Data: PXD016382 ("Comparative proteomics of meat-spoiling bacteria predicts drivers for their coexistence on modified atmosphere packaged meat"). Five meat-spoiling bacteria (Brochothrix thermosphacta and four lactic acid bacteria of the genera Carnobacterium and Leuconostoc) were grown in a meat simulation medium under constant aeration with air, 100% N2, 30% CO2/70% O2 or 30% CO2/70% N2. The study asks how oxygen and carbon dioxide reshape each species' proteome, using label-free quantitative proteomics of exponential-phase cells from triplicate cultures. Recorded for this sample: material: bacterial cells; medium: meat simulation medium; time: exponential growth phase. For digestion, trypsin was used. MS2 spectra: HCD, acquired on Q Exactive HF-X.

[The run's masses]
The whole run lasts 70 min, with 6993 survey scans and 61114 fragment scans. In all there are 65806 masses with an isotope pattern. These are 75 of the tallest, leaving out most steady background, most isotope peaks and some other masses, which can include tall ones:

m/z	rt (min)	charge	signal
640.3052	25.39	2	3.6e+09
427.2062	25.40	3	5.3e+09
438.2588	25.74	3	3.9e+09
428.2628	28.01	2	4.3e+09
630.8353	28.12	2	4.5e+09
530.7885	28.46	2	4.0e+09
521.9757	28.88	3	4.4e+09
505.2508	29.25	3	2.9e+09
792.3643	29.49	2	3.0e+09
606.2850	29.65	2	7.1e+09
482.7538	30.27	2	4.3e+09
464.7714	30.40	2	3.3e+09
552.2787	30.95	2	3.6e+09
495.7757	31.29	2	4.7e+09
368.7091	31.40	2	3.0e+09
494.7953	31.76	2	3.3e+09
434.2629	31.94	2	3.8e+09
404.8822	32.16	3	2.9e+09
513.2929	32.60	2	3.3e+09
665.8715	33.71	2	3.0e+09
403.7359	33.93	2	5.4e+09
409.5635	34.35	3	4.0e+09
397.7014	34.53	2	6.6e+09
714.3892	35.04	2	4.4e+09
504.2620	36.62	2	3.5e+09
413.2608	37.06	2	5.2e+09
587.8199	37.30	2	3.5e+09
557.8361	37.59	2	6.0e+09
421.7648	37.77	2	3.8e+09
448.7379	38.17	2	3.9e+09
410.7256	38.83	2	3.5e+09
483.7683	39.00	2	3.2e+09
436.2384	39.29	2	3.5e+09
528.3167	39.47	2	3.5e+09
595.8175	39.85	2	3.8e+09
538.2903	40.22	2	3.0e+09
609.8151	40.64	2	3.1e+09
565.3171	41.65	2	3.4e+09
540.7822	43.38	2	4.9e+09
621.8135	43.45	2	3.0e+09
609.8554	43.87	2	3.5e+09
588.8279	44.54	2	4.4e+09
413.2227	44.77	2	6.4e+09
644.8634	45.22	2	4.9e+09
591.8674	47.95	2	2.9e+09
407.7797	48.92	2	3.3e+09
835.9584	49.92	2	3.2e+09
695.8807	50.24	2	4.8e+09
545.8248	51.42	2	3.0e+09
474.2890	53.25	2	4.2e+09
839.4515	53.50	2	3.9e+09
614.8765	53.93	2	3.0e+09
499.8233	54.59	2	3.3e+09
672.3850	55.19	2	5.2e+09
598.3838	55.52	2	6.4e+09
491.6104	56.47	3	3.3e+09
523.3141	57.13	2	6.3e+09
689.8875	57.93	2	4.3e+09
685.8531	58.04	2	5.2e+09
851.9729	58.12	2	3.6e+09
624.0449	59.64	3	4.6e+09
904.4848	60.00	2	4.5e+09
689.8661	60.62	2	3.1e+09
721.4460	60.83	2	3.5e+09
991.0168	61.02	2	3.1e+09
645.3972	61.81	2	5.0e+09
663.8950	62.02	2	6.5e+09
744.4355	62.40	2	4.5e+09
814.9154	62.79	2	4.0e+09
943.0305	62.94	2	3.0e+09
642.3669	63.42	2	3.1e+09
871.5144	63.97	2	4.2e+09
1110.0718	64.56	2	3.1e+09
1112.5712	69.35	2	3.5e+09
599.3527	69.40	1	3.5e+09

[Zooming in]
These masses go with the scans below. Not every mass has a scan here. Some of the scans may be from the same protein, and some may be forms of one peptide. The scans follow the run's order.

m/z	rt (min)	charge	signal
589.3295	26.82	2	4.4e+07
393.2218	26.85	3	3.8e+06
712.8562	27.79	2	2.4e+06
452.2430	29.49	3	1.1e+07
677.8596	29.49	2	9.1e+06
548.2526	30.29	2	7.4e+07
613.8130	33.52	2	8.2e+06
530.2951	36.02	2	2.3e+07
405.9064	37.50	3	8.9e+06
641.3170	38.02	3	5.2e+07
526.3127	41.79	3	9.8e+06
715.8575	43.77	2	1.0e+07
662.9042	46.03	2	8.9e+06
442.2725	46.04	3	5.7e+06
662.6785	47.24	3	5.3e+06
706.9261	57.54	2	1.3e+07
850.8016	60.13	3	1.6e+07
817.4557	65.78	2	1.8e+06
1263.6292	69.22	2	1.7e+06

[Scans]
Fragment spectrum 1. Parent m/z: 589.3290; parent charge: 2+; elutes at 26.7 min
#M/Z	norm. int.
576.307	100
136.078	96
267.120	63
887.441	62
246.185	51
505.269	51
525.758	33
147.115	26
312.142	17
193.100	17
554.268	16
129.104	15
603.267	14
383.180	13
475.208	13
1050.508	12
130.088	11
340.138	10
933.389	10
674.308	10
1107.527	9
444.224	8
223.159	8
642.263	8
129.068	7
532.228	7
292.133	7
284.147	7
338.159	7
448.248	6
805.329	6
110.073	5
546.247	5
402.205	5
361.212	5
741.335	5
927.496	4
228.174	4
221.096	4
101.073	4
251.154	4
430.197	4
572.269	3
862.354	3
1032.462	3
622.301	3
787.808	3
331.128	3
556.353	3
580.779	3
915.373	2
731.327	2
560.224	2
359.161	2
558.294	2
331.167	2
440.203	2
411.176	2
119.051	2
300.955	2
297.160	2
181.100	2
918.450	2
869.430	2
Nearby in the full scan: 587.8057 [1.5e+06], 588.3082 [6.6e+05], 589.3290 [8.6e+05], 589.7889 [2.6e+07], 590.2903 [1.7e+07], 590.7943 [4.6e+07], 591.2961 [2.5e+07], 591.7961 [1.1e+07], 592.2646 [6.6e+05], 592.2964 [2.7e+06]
Labelled peaks: y(1) 147.115 | y(5) 556.353 | y(8) 927.496 | b(2) 251.154 | b(5) 622.301 | b(8) 918.450 | y(1)-H2O 129.104 | y(1)-NH3 130.088 | a(2) 223.159 | imm. Q 101.073 | imm. H 110.073
Rank 1: HIQDQPAQIK
Chance of being right: 90%
From: Ribonuclease HIII (rnhC, A0AAW8RFX8)

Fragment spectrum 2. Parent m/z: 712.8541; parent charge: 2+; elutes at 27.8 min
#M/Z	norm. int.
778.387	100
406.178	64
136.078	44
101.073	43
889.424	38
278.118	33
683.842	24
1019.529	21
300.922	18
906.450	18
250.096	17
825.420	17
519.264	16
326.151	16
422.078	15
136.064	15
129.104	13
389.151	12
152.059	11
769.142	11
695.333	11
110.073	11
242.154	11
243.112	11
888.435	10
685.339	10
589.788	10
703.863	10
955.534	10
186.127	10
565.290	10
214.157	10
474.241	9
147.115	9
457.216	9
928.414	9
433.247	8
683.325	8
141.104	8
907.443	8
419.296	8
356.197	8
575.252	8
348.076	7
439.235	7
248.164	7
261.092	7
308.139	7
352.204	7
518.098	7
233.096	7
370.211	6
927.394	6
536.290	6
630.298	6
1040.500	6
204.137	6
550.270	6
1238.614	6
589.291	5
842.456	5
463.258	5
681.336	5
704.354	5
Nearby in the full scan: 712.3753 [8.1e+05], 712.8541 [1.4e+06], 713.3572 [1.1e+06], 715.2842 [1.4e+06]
Labelled peaks: y(1) 147.115 | y(2) 204.137 | y(4) 433.247 | y(6) 681.336 | y(7) 778.387 | y(8) 906.450 | y(9) 1019.529 | b(2) 278.118 | b(3) 406.178 | b(4) 519.264 | y(1)-H2O 129.104 | y(2)-H2O 186.127 | y(8)-H2O 888.435 | y(8)-NH3 889.424 | y(9)-CH4SO 955.534 | y(10)-H2O++ 565.290 | b(2)-NH3 261.092 | b(3)-NH3 389.151 | b(5)-NH3 630.298 | QI-CO internal 214.157 | QI internal 242.154 | NQ internal 243.112 | NQI internal 356.197 | QIQ internal 370.211 | imm. Q 101.073 | imm. Y 136.078
Rank 1: YNQIQPTM[+15.9949]TQGK
Chance of being right: 99%
From: Ribonuclease HIII (rnhC, A0AAW8RFX8)

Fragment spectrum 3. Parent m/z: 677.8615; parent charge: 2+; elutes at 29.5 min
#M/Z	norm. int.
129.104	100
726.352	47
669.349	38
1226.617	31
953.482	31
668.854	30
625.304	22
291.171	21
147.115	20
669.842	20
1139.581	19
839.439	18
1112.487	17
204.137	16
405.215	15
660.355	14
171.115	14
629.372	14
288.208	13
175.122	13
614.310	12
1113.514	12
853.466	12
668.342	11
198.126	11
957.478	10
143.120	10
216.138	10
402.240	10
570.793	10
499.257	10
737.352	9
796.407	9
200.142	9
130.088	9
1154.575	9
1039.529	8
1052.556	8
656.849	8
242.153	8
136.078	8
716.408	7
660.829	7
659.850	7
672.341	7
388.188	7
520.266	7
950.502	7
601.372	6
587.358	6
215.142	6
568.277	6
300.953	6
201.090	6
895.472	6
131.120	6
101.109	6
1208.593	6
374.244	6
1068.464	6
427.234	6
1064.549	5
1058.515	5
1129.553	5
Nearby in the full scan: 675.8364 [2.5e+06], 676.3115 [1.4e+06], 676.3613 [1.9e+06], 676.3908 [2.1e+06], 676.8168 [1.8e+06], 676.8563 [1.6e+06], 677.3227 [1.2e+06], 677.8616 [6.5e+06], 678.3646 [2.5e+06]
Labelled peaks: y(1) 147.115 | y(2) 204.137 | y(3) 291.171 | y(4) 405.215 | y(5) 568.277 | y(6) 625.304 | y(7) 726.352 | y(8) 839.439 | y(9) 953.482 | y(10) 1052.556 | y(11) 1139.581 | y(12) 1226.617 | b(2) 216.138 | b(4) 402.240 | b(6) 629.372 | b(9) 950.502 | b(10) 1064.549 | y(1)-H2O 129.104 | y(1)-NH3 130.088 | y(4)-NH3 388.188 | b(2)-H2O 198.126 | b(5)-NH3 499.257 | a(1) 101.109 | a(4) 374.244 | a(6) 601.372 | parent-H2O++ 668.854 | parent-NH3++ 669.349 | IT internal 215.142 | imm. Y 136.078
Rank 1: KSSVNITGYNSGK
Chance of being right: 99%
From: Ribonuclease HIII (rnhC, A0AAW8RFX8)

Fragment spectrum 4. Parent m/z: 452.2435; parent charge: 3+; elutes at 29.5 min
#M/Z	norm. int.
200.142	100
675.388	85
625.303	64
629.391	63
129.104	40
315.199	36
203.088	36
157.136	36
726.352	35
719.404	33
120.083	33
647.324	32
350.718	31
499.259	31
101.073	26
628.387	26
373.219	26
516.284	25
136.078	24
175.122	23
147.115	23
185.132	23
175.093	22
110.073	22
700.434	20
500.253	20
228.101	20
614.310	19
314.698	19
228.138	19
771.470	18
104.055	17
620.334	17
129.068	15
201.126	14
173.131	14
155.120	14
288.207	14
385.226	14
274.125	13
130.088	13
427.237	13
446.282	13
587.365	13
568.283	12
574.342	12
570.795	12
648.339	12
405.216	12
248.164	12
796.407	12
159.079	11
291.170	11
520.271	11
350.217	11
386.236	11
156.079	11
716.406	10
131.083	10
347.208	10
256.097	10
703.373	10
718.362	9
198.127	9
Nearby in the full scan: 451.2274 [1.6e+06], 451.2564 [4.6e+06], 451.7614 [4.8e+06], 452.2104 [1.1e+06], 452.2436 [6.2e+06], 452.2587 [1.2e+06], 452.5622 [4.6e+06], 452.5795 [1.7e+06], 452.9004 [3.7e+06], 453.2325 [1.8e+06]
The same neutral mass as scan 3, in a different charge state and at about the same time. Shared peaks include scan 3's y(1), y(3), y(4), y(5), y(6) and y(7).
Labelled peaks: y(1) 147.115 | y(3) 291.170 | y(4) 405.216 | y(5) 568.283 | y(6) 625.303 | y(7) 726.352 | b(5) 516.284 | y(1)-H2O 129.104 | y(1)-NH3 130.088 | b(2)-H2O 198.127 | b(5)-NH3 499.259 | imm. Y 136.078
Rank 1: KSSVNITGYNSGK
Chance of being right: 99%
From: Ribonuclease HIII (rnhC, A0AAW8RFX8)

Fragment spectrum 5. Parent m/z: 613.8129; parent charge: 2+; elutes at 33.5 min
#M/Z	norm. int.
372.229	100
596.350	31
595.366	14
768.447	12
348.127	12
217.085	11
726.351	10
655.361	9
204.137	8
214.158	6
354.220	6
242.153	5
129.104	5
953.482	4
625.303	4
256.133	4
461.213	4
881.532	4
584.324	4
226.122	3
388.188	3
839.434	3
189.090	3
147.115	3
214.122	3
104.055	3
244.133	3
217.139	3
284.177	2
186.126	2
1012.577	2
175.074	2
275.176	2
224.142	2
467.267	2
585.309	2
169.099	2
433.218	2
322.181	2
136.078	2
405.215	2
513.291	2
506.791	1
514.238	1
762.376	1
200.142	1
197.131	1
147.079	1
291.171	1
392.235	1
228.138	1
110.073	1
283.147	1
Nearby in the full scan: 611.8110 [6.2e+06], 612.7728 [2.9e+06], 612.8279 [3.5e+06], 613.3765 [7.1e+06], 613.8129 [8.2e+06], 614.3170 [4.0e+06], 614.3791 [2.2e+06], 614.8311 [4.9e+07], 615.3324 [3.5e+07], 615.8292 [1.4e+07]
Relative to scan 3, the neutral mass is about 128.10 Da lighter. Shared peaks include that scan's y(1), y(2), y(3), y(4), y(6), y(7), y(8) and y(9).
Labelled peaks: y(1) 147.115 | y(2) 204.137 | y(3) 291.171 | y(4) 405.215 | y(6) 625.303 | y(7) 726.351 | y(8) 839.434 | y(9) 953.482 | b(2) 175.074 | b(4) 388.188 | y(1)-H2O 129.104 | y(2)-H2O 186.126 | b(3)-H2O 256.133 | a(2) 147.079 | imm. Y 136.078
Rank 1: SSVNITGYNSGK
Chance of being right: 90%
From: Ribonuclease HIII (rnhC, A0AAW8RFX8)

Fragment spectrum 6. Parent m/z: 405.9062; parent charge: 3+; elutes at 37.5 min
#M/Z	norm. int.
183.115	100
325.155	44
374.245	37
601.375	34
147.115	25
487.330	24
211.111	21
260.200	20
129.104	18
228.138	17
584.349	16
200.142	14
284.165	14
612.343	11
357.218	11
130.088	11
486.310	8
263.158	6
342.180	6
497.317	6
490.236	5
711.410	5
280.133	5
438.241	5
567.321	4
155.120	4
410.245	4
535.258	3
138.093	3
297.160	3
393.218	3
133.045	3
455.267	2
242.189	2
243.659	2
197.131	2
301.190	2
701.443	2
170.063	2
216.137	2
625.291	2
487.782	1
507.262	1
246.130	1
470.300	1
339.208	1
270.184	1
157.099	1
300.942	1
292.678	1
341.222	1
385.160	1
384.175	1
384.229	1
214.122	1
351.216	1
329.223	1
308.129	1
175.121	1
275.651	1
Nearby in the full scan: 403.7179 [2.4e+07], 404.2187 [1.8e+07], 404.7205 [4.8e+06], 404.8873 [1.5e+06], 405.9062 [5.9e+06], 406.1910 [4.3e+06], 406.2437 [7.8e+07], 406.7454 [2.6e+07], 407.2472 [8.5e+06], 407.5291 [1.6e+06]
Labelled peaks: y(1) 175.121 | y(4) 486.310 | y(4)++ 243.659 | y(6) 701.443 | y(8)++ 487.782 | b(3)-H2O 384.175 | b(3)-NH3 385.160 | imm. C(cam) 133.045
Rank 1: QLC[+57.0215]LSKPTLR
Chance of being right: 90%
From: Transcriptional repressor CcpN (CKN69_09700, A0A2R8A0N5)

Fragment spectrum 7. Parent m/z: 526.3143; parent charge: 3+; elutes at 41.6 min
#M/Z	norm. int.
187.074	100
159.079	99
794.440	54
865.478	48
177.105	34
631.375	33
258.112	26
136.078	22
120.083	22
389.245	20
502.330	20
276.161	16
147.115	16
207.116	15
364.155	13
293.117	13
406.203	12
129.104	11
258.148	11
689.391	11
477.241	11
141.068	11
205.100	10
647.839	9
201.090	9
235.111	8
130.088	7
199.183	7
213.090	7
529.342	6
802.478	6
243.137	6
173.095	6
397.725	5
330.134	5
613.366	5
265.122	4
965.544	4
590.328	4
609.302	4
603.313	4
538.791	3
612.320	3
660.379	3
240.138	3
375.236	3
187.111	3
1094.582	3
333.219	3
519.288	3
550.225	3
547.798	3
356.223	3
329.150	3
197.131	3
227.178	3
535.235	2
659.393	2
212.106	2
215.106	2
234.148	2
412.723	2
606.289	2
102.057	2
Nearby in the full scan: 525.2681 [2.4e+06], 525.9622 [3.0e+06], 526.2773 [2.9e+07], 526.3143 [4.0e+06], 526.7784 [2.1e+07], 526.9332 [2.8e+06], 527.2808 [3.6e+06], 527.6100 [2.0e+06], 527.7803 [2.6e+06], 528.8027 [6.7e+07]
Labelled peaks: y(1) 147.115 | y(2) 234.148 | y(3) 333.219 | y(5) 529.342 | b(2) 227.178 | y(1)-H2O 129.104 | y(1)-NH3 130.088 | a(2) 199.183
Rank 1: IIQHQIDSLPVVSK
Chance of being right: 90%
From: Transcriptional repressor CcpN (CKN69_09700, A0A2R8A0N5)
Likely interfering peptide: DAAYEIIEK (2+), giving b(2) 187.074 | b(3) 258.112 | y(2) 276.161 | y(3) 389.245 | y(4) 502.330 | b(5) 550.225 | y(5) 631.375 | y(6) 794.440 | y(7) 865.478

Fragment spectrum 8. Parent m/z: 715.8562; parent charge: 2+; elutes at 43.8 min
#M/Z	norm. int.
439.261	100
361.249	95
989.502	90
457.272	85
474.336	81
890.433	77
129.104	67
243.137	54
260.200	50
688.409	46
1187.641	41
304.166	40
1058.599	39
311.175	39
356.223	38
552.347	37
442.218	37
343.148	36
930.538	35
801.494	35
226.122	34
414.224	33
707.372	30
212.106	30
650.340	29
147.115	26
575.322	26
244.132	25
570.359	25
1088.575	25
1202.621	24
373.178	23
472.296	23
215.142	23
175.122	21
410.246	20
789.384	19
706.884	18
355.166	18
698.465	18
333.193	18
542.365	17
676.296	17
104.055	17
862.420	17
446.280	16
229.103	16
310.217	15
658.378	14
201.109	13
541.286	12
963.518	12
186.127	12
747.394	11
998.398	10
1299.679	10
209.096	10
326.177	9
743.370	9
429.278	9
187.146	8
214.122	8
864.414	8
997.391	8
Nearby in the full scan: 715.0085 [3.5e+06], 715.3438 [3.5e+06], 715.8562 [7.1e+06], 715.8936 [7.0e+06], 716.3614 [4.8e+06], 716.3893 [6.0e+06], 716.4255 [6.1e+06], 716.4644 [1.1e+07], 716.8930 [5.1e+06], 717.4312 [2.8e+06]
Labelled peaks: y(1) 175.122 | y(2) 304.166 | y(5) 676.296 | y(6) 789.384 | y(7) 890.433 | y(8) 989.502 | y(9) 1088.575 | y(10) 1202.621 | y(11) 1299.679 | y(11)++ 650.340 | b(2) 229.103 | b(3) 343.148 | b(4) 442.218 | b(5) 541.286 | a(2) 201.109 | a(4) 414.224 | PNV internal 311.175 | PNVV internal 410.246 | imm. M 104.055
Rank 1: MPNVVTLQEDER
Chance of being right: 90%
From: Transcriptional repressor CcpN (CKN69_09700, A0A2R8A0N5)

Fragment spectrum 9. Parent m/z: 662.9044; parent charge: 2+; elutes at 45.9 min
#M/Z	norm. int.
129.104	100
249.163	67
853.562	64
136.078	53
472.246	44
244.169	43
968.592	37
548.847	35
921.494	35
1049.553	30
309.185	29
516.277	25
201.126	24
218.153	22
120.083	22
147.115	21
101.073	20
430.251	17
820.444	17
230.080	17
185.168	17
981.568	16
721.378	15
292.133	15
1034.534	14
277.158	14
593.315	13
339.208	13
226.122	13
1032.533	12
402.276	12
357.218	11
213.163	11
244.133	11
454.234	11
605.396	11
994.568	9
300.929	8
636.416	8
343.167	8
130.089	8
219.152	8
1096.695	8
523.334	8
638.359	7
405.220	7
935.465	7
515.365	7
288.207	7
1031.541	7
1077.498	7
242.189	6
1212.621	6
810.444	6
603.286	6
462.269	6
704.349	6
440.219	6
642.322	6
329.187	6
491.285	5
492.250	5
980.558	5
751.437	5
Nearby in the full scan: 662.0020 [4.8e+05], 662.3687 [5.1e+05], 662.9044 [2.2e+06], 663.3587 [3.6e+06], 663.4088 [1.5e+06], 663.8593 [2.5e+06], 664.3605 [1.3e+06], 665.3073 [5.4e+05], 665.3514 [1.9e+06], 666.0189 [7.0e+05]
Labelled peaks: y(1) 147.115 | y(2) 218.153 | y(4) 402.276 | y(5) 515.365 | y(8) 853.562 | y(9) 968.592 | y(10) 1096.695 | y(10)++ 548.847 | y(11)++ 605.396 | b(3) 357.218 | b(4) 472.246 | b(7) 810.444 | b(8)++ 462.269 | b(9) 994.568 | y(1)-H2O 129.104 | y(1)-NH3 130.089 | b(3)-H2O 339.208 | b(4)-H2O 454.234 | a(2) 201.126 | PQIIA internal 523.334 | PQIIAI internal 636.416 | imm. Q 101.073
Rank 1: DLKDPQIIAIAK
Chance of being right: 99%
From: Ribonuclease HIII (rnhC, A0AAW8RFX8)
Likely interfering peptide: LYQTVQYWPK (2+), giving y(2) 244.169 | b(2) 277.158 | b(3) 405.220 | y(3) 430.251 | y(4) 593.315 | y(5) 721.378 | y(6) 820.444 | y(7) 921.494 | y(8) 1049.553 | y(9) 1212.621

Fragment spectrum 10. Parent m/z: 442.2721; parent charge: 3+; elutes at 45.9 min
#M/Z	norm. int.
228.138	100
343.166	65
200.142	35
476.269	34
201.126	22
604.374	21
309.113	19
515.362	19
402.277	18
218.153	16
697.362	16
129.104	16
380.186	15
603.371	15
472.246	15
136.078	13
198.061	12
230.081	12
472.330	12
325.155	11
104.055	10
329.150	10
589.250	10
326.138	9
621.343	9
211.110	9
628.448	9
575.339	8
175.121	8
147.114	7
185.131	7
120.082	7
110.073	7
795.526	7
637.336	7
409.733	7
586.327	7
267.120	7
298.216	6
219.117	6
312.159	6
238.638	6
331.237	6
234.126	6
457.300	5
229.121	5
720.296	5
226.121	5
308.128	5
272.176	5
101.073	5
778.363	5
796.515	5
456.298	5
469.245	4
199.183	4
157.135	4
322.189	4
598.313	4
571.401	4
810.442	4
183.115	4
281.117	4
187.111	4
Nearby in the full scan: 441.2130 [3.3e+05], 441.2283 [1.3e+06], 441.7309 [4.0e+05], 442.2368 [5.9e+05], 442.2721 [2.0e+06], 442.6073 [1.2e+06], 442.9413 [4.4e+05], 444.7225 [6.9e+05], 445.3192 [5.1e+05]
The same neutral mass as scan 9, in a different charge state and at about the same time. The peaks in common include that scan's b(4), b(7), y(1), y(2), y(4) and y(5).
Labelled peaks: y(1) 147.114 | y(2) 218.153 | y(3) 331.237 | y(4) 402.277 | y(5) 515.362 | y(6) 628.448 | b(2) 229.121 | b(4) 472.246 | b(6) 697.362 | b(7) 810.442 | y(1)-H2O 129.104 | y(2)-H2O 200.142 | b(2)-H2O 211.110 | a(2) 201.126 | imm. Q 101.073
Rank 1: DLKDPQIIAIAK
Chance of being right: 99%
From: Ribonuclease HIII (rnhC, A0AAW8RFX8)

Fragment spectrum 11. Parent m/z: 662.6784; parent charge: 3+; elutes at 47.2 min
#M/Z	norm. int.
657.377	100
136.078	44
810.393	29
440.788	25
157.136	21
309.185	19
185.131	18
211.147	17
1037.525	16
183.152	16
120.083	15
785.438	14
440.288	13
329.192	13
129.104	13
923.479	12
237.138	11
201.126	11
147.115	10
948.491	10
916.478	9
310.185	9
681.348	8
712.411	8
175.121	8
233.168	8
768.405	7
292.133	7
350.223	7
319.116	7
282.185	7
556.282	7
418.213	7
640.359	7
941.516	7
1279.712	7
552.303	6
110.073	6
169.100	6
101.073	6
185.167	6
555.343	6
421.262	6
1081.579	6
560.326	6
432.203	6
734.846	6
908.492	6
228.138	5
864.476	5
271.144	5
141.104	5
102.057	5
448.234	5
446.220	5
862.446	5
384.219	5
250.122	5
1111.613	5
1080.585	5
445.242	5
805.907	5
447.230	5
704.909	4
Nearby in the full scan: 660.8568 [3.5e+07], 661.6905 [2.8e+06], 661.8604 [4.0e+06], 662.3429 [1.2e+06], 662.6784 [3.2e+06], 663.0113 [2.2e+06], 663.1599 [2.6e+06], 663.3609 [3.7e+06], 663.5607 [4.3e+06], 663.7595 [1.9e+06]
Labelled peaks: y(1) 175.121 | y(5) 560.326 | y(6) 657.377 | y(6)++ 329.192 | y(7) 785.438 | b(2) 237.138 | b(3) 350.223 | b(4) 421.262 | b(5) 552.303 | b(6) 681.348 | b(7) 810.393 | b(8) 923.479 | b(9) 1037.525 | y(7)-NH3 768.405 | y(7)-H2O++ 384.219 | LA-CO internal 157.136 | LA internal 185.131 | SL internal 201.126 | LN internal 228.138 | YQ internal 292.133 | imm. Q 101.073 | imm. E 102.057 | imm. H 110.073 | imm. Y 136.078
Rank 1: VHLAMEELNYQPNSLAR at M+1
Chance of being right: 90%

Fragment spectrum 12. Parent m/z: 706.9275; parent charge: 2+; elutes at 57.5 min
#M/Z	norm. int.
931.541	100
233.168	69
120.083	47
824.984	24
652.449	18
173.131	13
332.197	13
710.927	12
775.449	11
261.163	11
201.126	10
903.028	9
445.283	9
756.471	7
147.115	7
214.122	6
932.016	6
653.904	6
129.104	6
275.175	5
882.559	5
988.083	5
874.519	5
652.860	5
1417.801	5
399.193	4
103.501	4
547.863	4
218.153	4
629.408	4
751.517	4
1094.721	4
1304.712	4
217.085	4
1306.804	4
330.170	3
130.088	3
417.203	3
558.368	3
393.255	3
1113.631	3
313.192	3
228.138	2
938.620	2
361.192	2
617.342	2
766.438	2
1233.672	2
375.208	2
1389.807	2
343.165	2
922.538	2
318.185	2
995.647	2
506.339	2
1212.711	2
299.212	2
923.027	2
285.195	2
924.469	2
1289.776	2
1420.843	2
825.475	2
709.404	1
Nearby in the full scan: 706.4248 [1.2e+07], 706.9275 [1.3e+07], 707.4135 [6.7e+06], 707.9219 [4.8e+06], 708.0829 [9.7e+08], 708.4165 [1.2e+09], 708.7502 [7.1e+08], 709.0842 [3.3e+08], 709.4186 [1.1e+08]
Labelled peaks: y(1) 147.115 | y(6) 652.449 | y(7) 751.517 | y(8) 882.559 | y(9) 995.647 | b(2) 201.126 | b(4) 417.203 | y(1)-H2O 129.104 | y(1)-NH3 130.088 | y(12)-H2O 1306.804 | y(12)-H2O++ 653.904 | b(4)-H2O 399.193 | a(2) 173.131
Rank 1: SISEIMVPPVVIK at M+1
Chance of being right: 98%
From: Transcriptional repressor CcpN (CKN69_09700, A0A2R8A0N5)

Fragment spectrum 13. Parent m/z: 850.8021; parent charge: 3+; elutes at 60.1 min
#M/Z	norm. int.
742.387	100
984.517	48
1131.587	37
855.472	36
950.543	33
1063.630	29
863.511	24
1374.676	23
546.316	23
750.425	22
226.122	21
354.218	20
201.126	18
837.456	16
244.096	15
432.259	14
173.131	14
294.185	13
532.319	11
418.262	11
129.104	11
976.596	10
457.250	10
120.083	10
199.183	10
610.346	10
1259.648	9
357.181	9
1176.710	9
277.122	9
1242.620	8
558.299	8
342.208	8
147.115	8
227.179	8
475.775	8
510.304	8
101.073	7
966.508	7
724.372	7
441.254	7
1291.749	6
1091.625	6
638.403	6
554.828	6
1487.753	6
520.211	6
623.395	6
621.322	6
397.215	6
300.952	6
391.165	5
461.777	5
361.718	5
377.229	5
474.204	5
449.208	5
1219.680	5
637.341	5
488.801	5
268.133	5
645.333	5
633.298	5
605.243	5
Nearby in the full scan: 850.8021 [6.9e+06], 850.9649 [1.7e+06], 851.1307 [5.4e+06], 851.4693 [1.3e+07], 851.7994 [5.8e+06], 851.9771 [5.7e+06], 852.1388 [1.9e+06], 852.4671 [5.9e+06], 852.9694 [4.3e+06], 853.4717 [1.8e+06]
Labelled peaks: y(1) 147.115 | y(2) 294.185 | y(3) 457.250 | y(4) 558.299 | y(5) 645.333 | y(6) 742.387 | y(7) 855.472 | y(8) 984.517 | y(9) 1131.587 | y(10) 1259.648 | y(11) 1374.676 | y(12) 1487.753 | b(2) 201.126 | b(8) 837.456 | b(9) 950.543 | b(9)++ 475.775 | b(10) 1063.630 | b(10)++ 532.319 | b(11) 1176.710 | b(12) 1291.749 | y(1)-H2O 129.104 | y(6)-H2O 724.372 | y(8)-H2O 966.508 | y(10)-NH3 1242.620 | y(10)-H2O++ 621.322 | a(2) 173.131 | IL-CO internal 199.183 | PQ internal 226.122 | IL internal 227.179 | DQ internal 244.096 | FE internal 277.122 | LID internal 342.208 | PQK internal 354.218 | IDQ internal 357.181 | DQF internal 391.165 | PDAI internal 397.215 | SPQK internal 441.254 | PSTY internal 449.208 | DQFE internal 520.211 | PQKPDA internal 637.341 | imm. Q 101.073 | imm. F 120.083
Rank 1: ISPQKPDAILIDQFELPSTYFK
Chance of being right: 99%
From: Ribonuclease HIII (rnhC, A0AAW8RFX8)

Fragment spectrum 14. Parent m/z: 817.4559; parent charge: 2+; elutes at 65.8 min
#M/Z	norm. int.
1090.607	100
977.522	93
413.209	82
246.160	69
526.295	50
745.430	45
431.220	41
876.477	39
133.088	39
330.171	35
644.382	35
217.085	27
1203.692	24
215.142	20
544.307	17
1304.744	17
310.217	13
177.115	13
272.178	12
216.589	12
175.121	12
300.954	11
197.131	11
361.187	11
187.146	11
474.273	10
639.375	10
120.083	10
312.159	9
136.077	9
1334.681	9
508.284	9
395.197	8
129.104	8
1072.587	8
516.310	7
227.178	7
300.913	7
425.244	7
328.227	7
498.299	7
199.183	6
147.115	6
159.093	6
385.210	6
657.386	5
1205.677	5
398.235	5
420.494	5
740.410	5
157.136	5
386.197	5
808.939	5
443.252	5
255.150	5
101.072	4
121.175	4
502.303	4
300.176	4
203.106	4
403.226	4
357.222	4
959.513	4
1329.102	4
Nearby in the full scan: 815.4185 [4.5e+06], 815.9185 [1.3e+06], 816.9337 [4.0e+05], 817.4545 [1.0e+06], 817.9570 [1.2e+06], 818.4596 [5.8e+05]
Labelled peaks: y(1) 175.121 | y(2) 246.160 | y(3) 361.187 | y(4) 474.273 | y(6) 644.382 | y(7) 745.430 | y(8) 876.477 | y(9) 977.522 | y(10) 1090.607 | y(11) 1203.692 | y(12) 1304.744 | b(2) 217.085 | b(3) 330.171 | b(4) 431.220 | b(5) 544.307 | b(6) 657.386 | y(9)-H2O 959.513 | y(10)-H2O 1072.587 | b(3)-H2O 312.159 | b(4)-H2O 413.209 | b(5)-H2O 526.295 | b(6)-H2O 639.375 | a(4) 403.226 | a(5) 516.310 | parent-NH3++ 808.939 | LT-CO internal 187.146 | LT-H2O internal 197.131 | IL-CO internal 199.183 | LT internal 215.142 | IL internal 227.178 | LTI-H2O internal 310.217 | LTI internal 328.227
Rank 1: TDLTILTMTGILDAR
Chance of being right: 99%
From: Transcriptional repressor CcpN (CKN69_09700, A0A2R8A0N5)

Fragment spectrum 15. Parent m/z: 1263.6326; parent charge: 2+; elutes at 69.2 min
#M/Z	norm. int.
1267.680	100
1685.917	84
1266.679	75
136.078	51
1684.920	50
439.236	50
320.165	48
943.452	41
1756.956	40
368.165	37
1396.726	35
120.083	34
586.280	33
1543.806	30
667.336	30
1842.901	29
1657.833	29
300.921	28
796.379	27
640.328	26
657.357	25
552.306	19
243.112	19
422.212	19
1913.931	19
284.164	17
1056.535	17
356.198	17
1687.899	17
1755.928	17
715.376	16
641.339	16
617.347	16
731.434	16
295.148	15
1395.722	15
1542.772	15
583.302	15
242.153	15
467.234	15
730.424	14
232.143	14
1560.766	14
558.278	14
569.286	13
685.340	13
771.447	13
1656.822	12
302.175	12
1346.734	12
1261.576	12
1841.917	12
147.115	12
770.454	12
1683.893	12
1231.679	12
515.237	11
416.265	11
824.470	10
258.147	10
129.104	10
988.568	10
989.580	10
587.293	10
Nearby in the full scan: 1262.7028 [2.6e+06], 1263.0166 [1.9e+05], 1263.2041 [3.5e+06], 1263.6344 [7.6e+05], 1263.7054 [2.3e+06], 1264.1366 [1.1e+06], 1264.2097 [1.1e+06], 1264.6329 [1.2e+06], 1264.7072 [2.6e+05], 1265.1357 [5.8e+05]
Labelled peaks: y(1) 147.115 | y(4) 552.306 | y(5) 667.336 | y(6) 796.379 | y(7) 943.452 | y(8) 1056.535 | y(10) 1266.679 | y(11) 1395.722 | y(12) 1542.772 | y(13) 1656.822 | y(15) 1841.917 | b(3) 320.165 | b(4) 467.234 | b(6) 685.340 | y(2)-H2O 258.147 | b(16)-NH3 1842.901 | a(2) 129.104 | a(4) 439.236 | GYF internal 368.165 | GYFF internal 515.237 | PLLFED internal 715.376 | imm. F 120.083 | imm. Y 136.078 | y(10) isotope 1267.680
Rank 1: VGYFFAGQNFEPLLFEDLYEK
Chance of being right: 99%
From: Transcriptional repressor CcpN (CKN69_09700, A0A2R8A0N5)
Likely interfering peptide: STLLNQIAPELDLETGVISNALGR (2+), giving y(2) 232.143 | b(3) 302.175 | y(4) 416.265 | y(6) 617.347 | y(7) 730.424 | b(7) 770.454

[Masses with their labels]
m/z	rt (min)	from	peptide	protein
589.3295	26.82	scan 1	HIQDQPAQIK	rnhC
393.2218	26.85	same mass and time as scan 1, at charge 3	HIQDQPAQIK	rnhC
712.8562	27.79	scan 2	YNQIQPTM[+15.9949]TQGK	rnhC
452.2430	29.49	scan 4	KSSVNITGYNSGK	rnhC
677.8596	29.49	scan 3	KSSVNITGYNSGK	rnhC
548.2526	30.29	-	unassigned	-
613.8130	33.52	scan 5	SSVNITGYNSGK	rnhC
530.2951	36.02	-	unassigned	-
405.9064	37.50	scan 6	QLC[+57.0215]LSKPTLR	Transcriptional repressor CcpN (A0A2R8A0N5)
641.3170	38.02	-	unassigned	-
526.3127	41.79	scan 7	IIQHQIDSLPVVSK	Transcriptional repressor CcpN (A0A2R8A0N5)
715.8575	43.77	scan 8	MPNVVTLQEDER	Transcriptional repressor CcpN (A0A2R8A0N5)
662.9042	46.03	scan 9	DLKDPQIIAIAK	rnhC
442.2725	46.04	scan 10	DLKDPQIIAIAK	rnhC
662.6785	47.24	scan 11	VHLAMEELNYQPNSLAR at M+1	-
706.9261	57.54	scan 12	SISEIMVPPVVIK at M+1	Transcriptional repressor CcpN (A0A2R8A0N5)
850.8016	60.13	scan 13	ISPQKPDAILIDQFELPSTYFK	rnhC
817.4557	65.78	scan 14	TDLTILTMTGILDAR	Transcriptional repressor CcpN (A0A2R8A0N5)
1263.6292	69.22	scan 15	VGYFFAGQNFEPLLFEDLYEK	Transcriptional repressor CcpN (A0A2R8A0N5)

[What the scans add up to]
- Scans 1, 2, 3, 4, 5, 9, 10 and 13: 6 peptides of Ribonuclease HIII (rnhC, A0AAW8RFX8). These scans cover residues 38-50, 137-148, 166-177 and 194-225 of its 312 residues.
- Scans 6, 7, 8, 12, 14 and 15: 6 peptides of Transcriptional repressor CcpN (CKN69_09700, A0A2R8A0N5). These scans cover residues 28-52, 55-88, 147-158 and 166-179 of its 207 residues.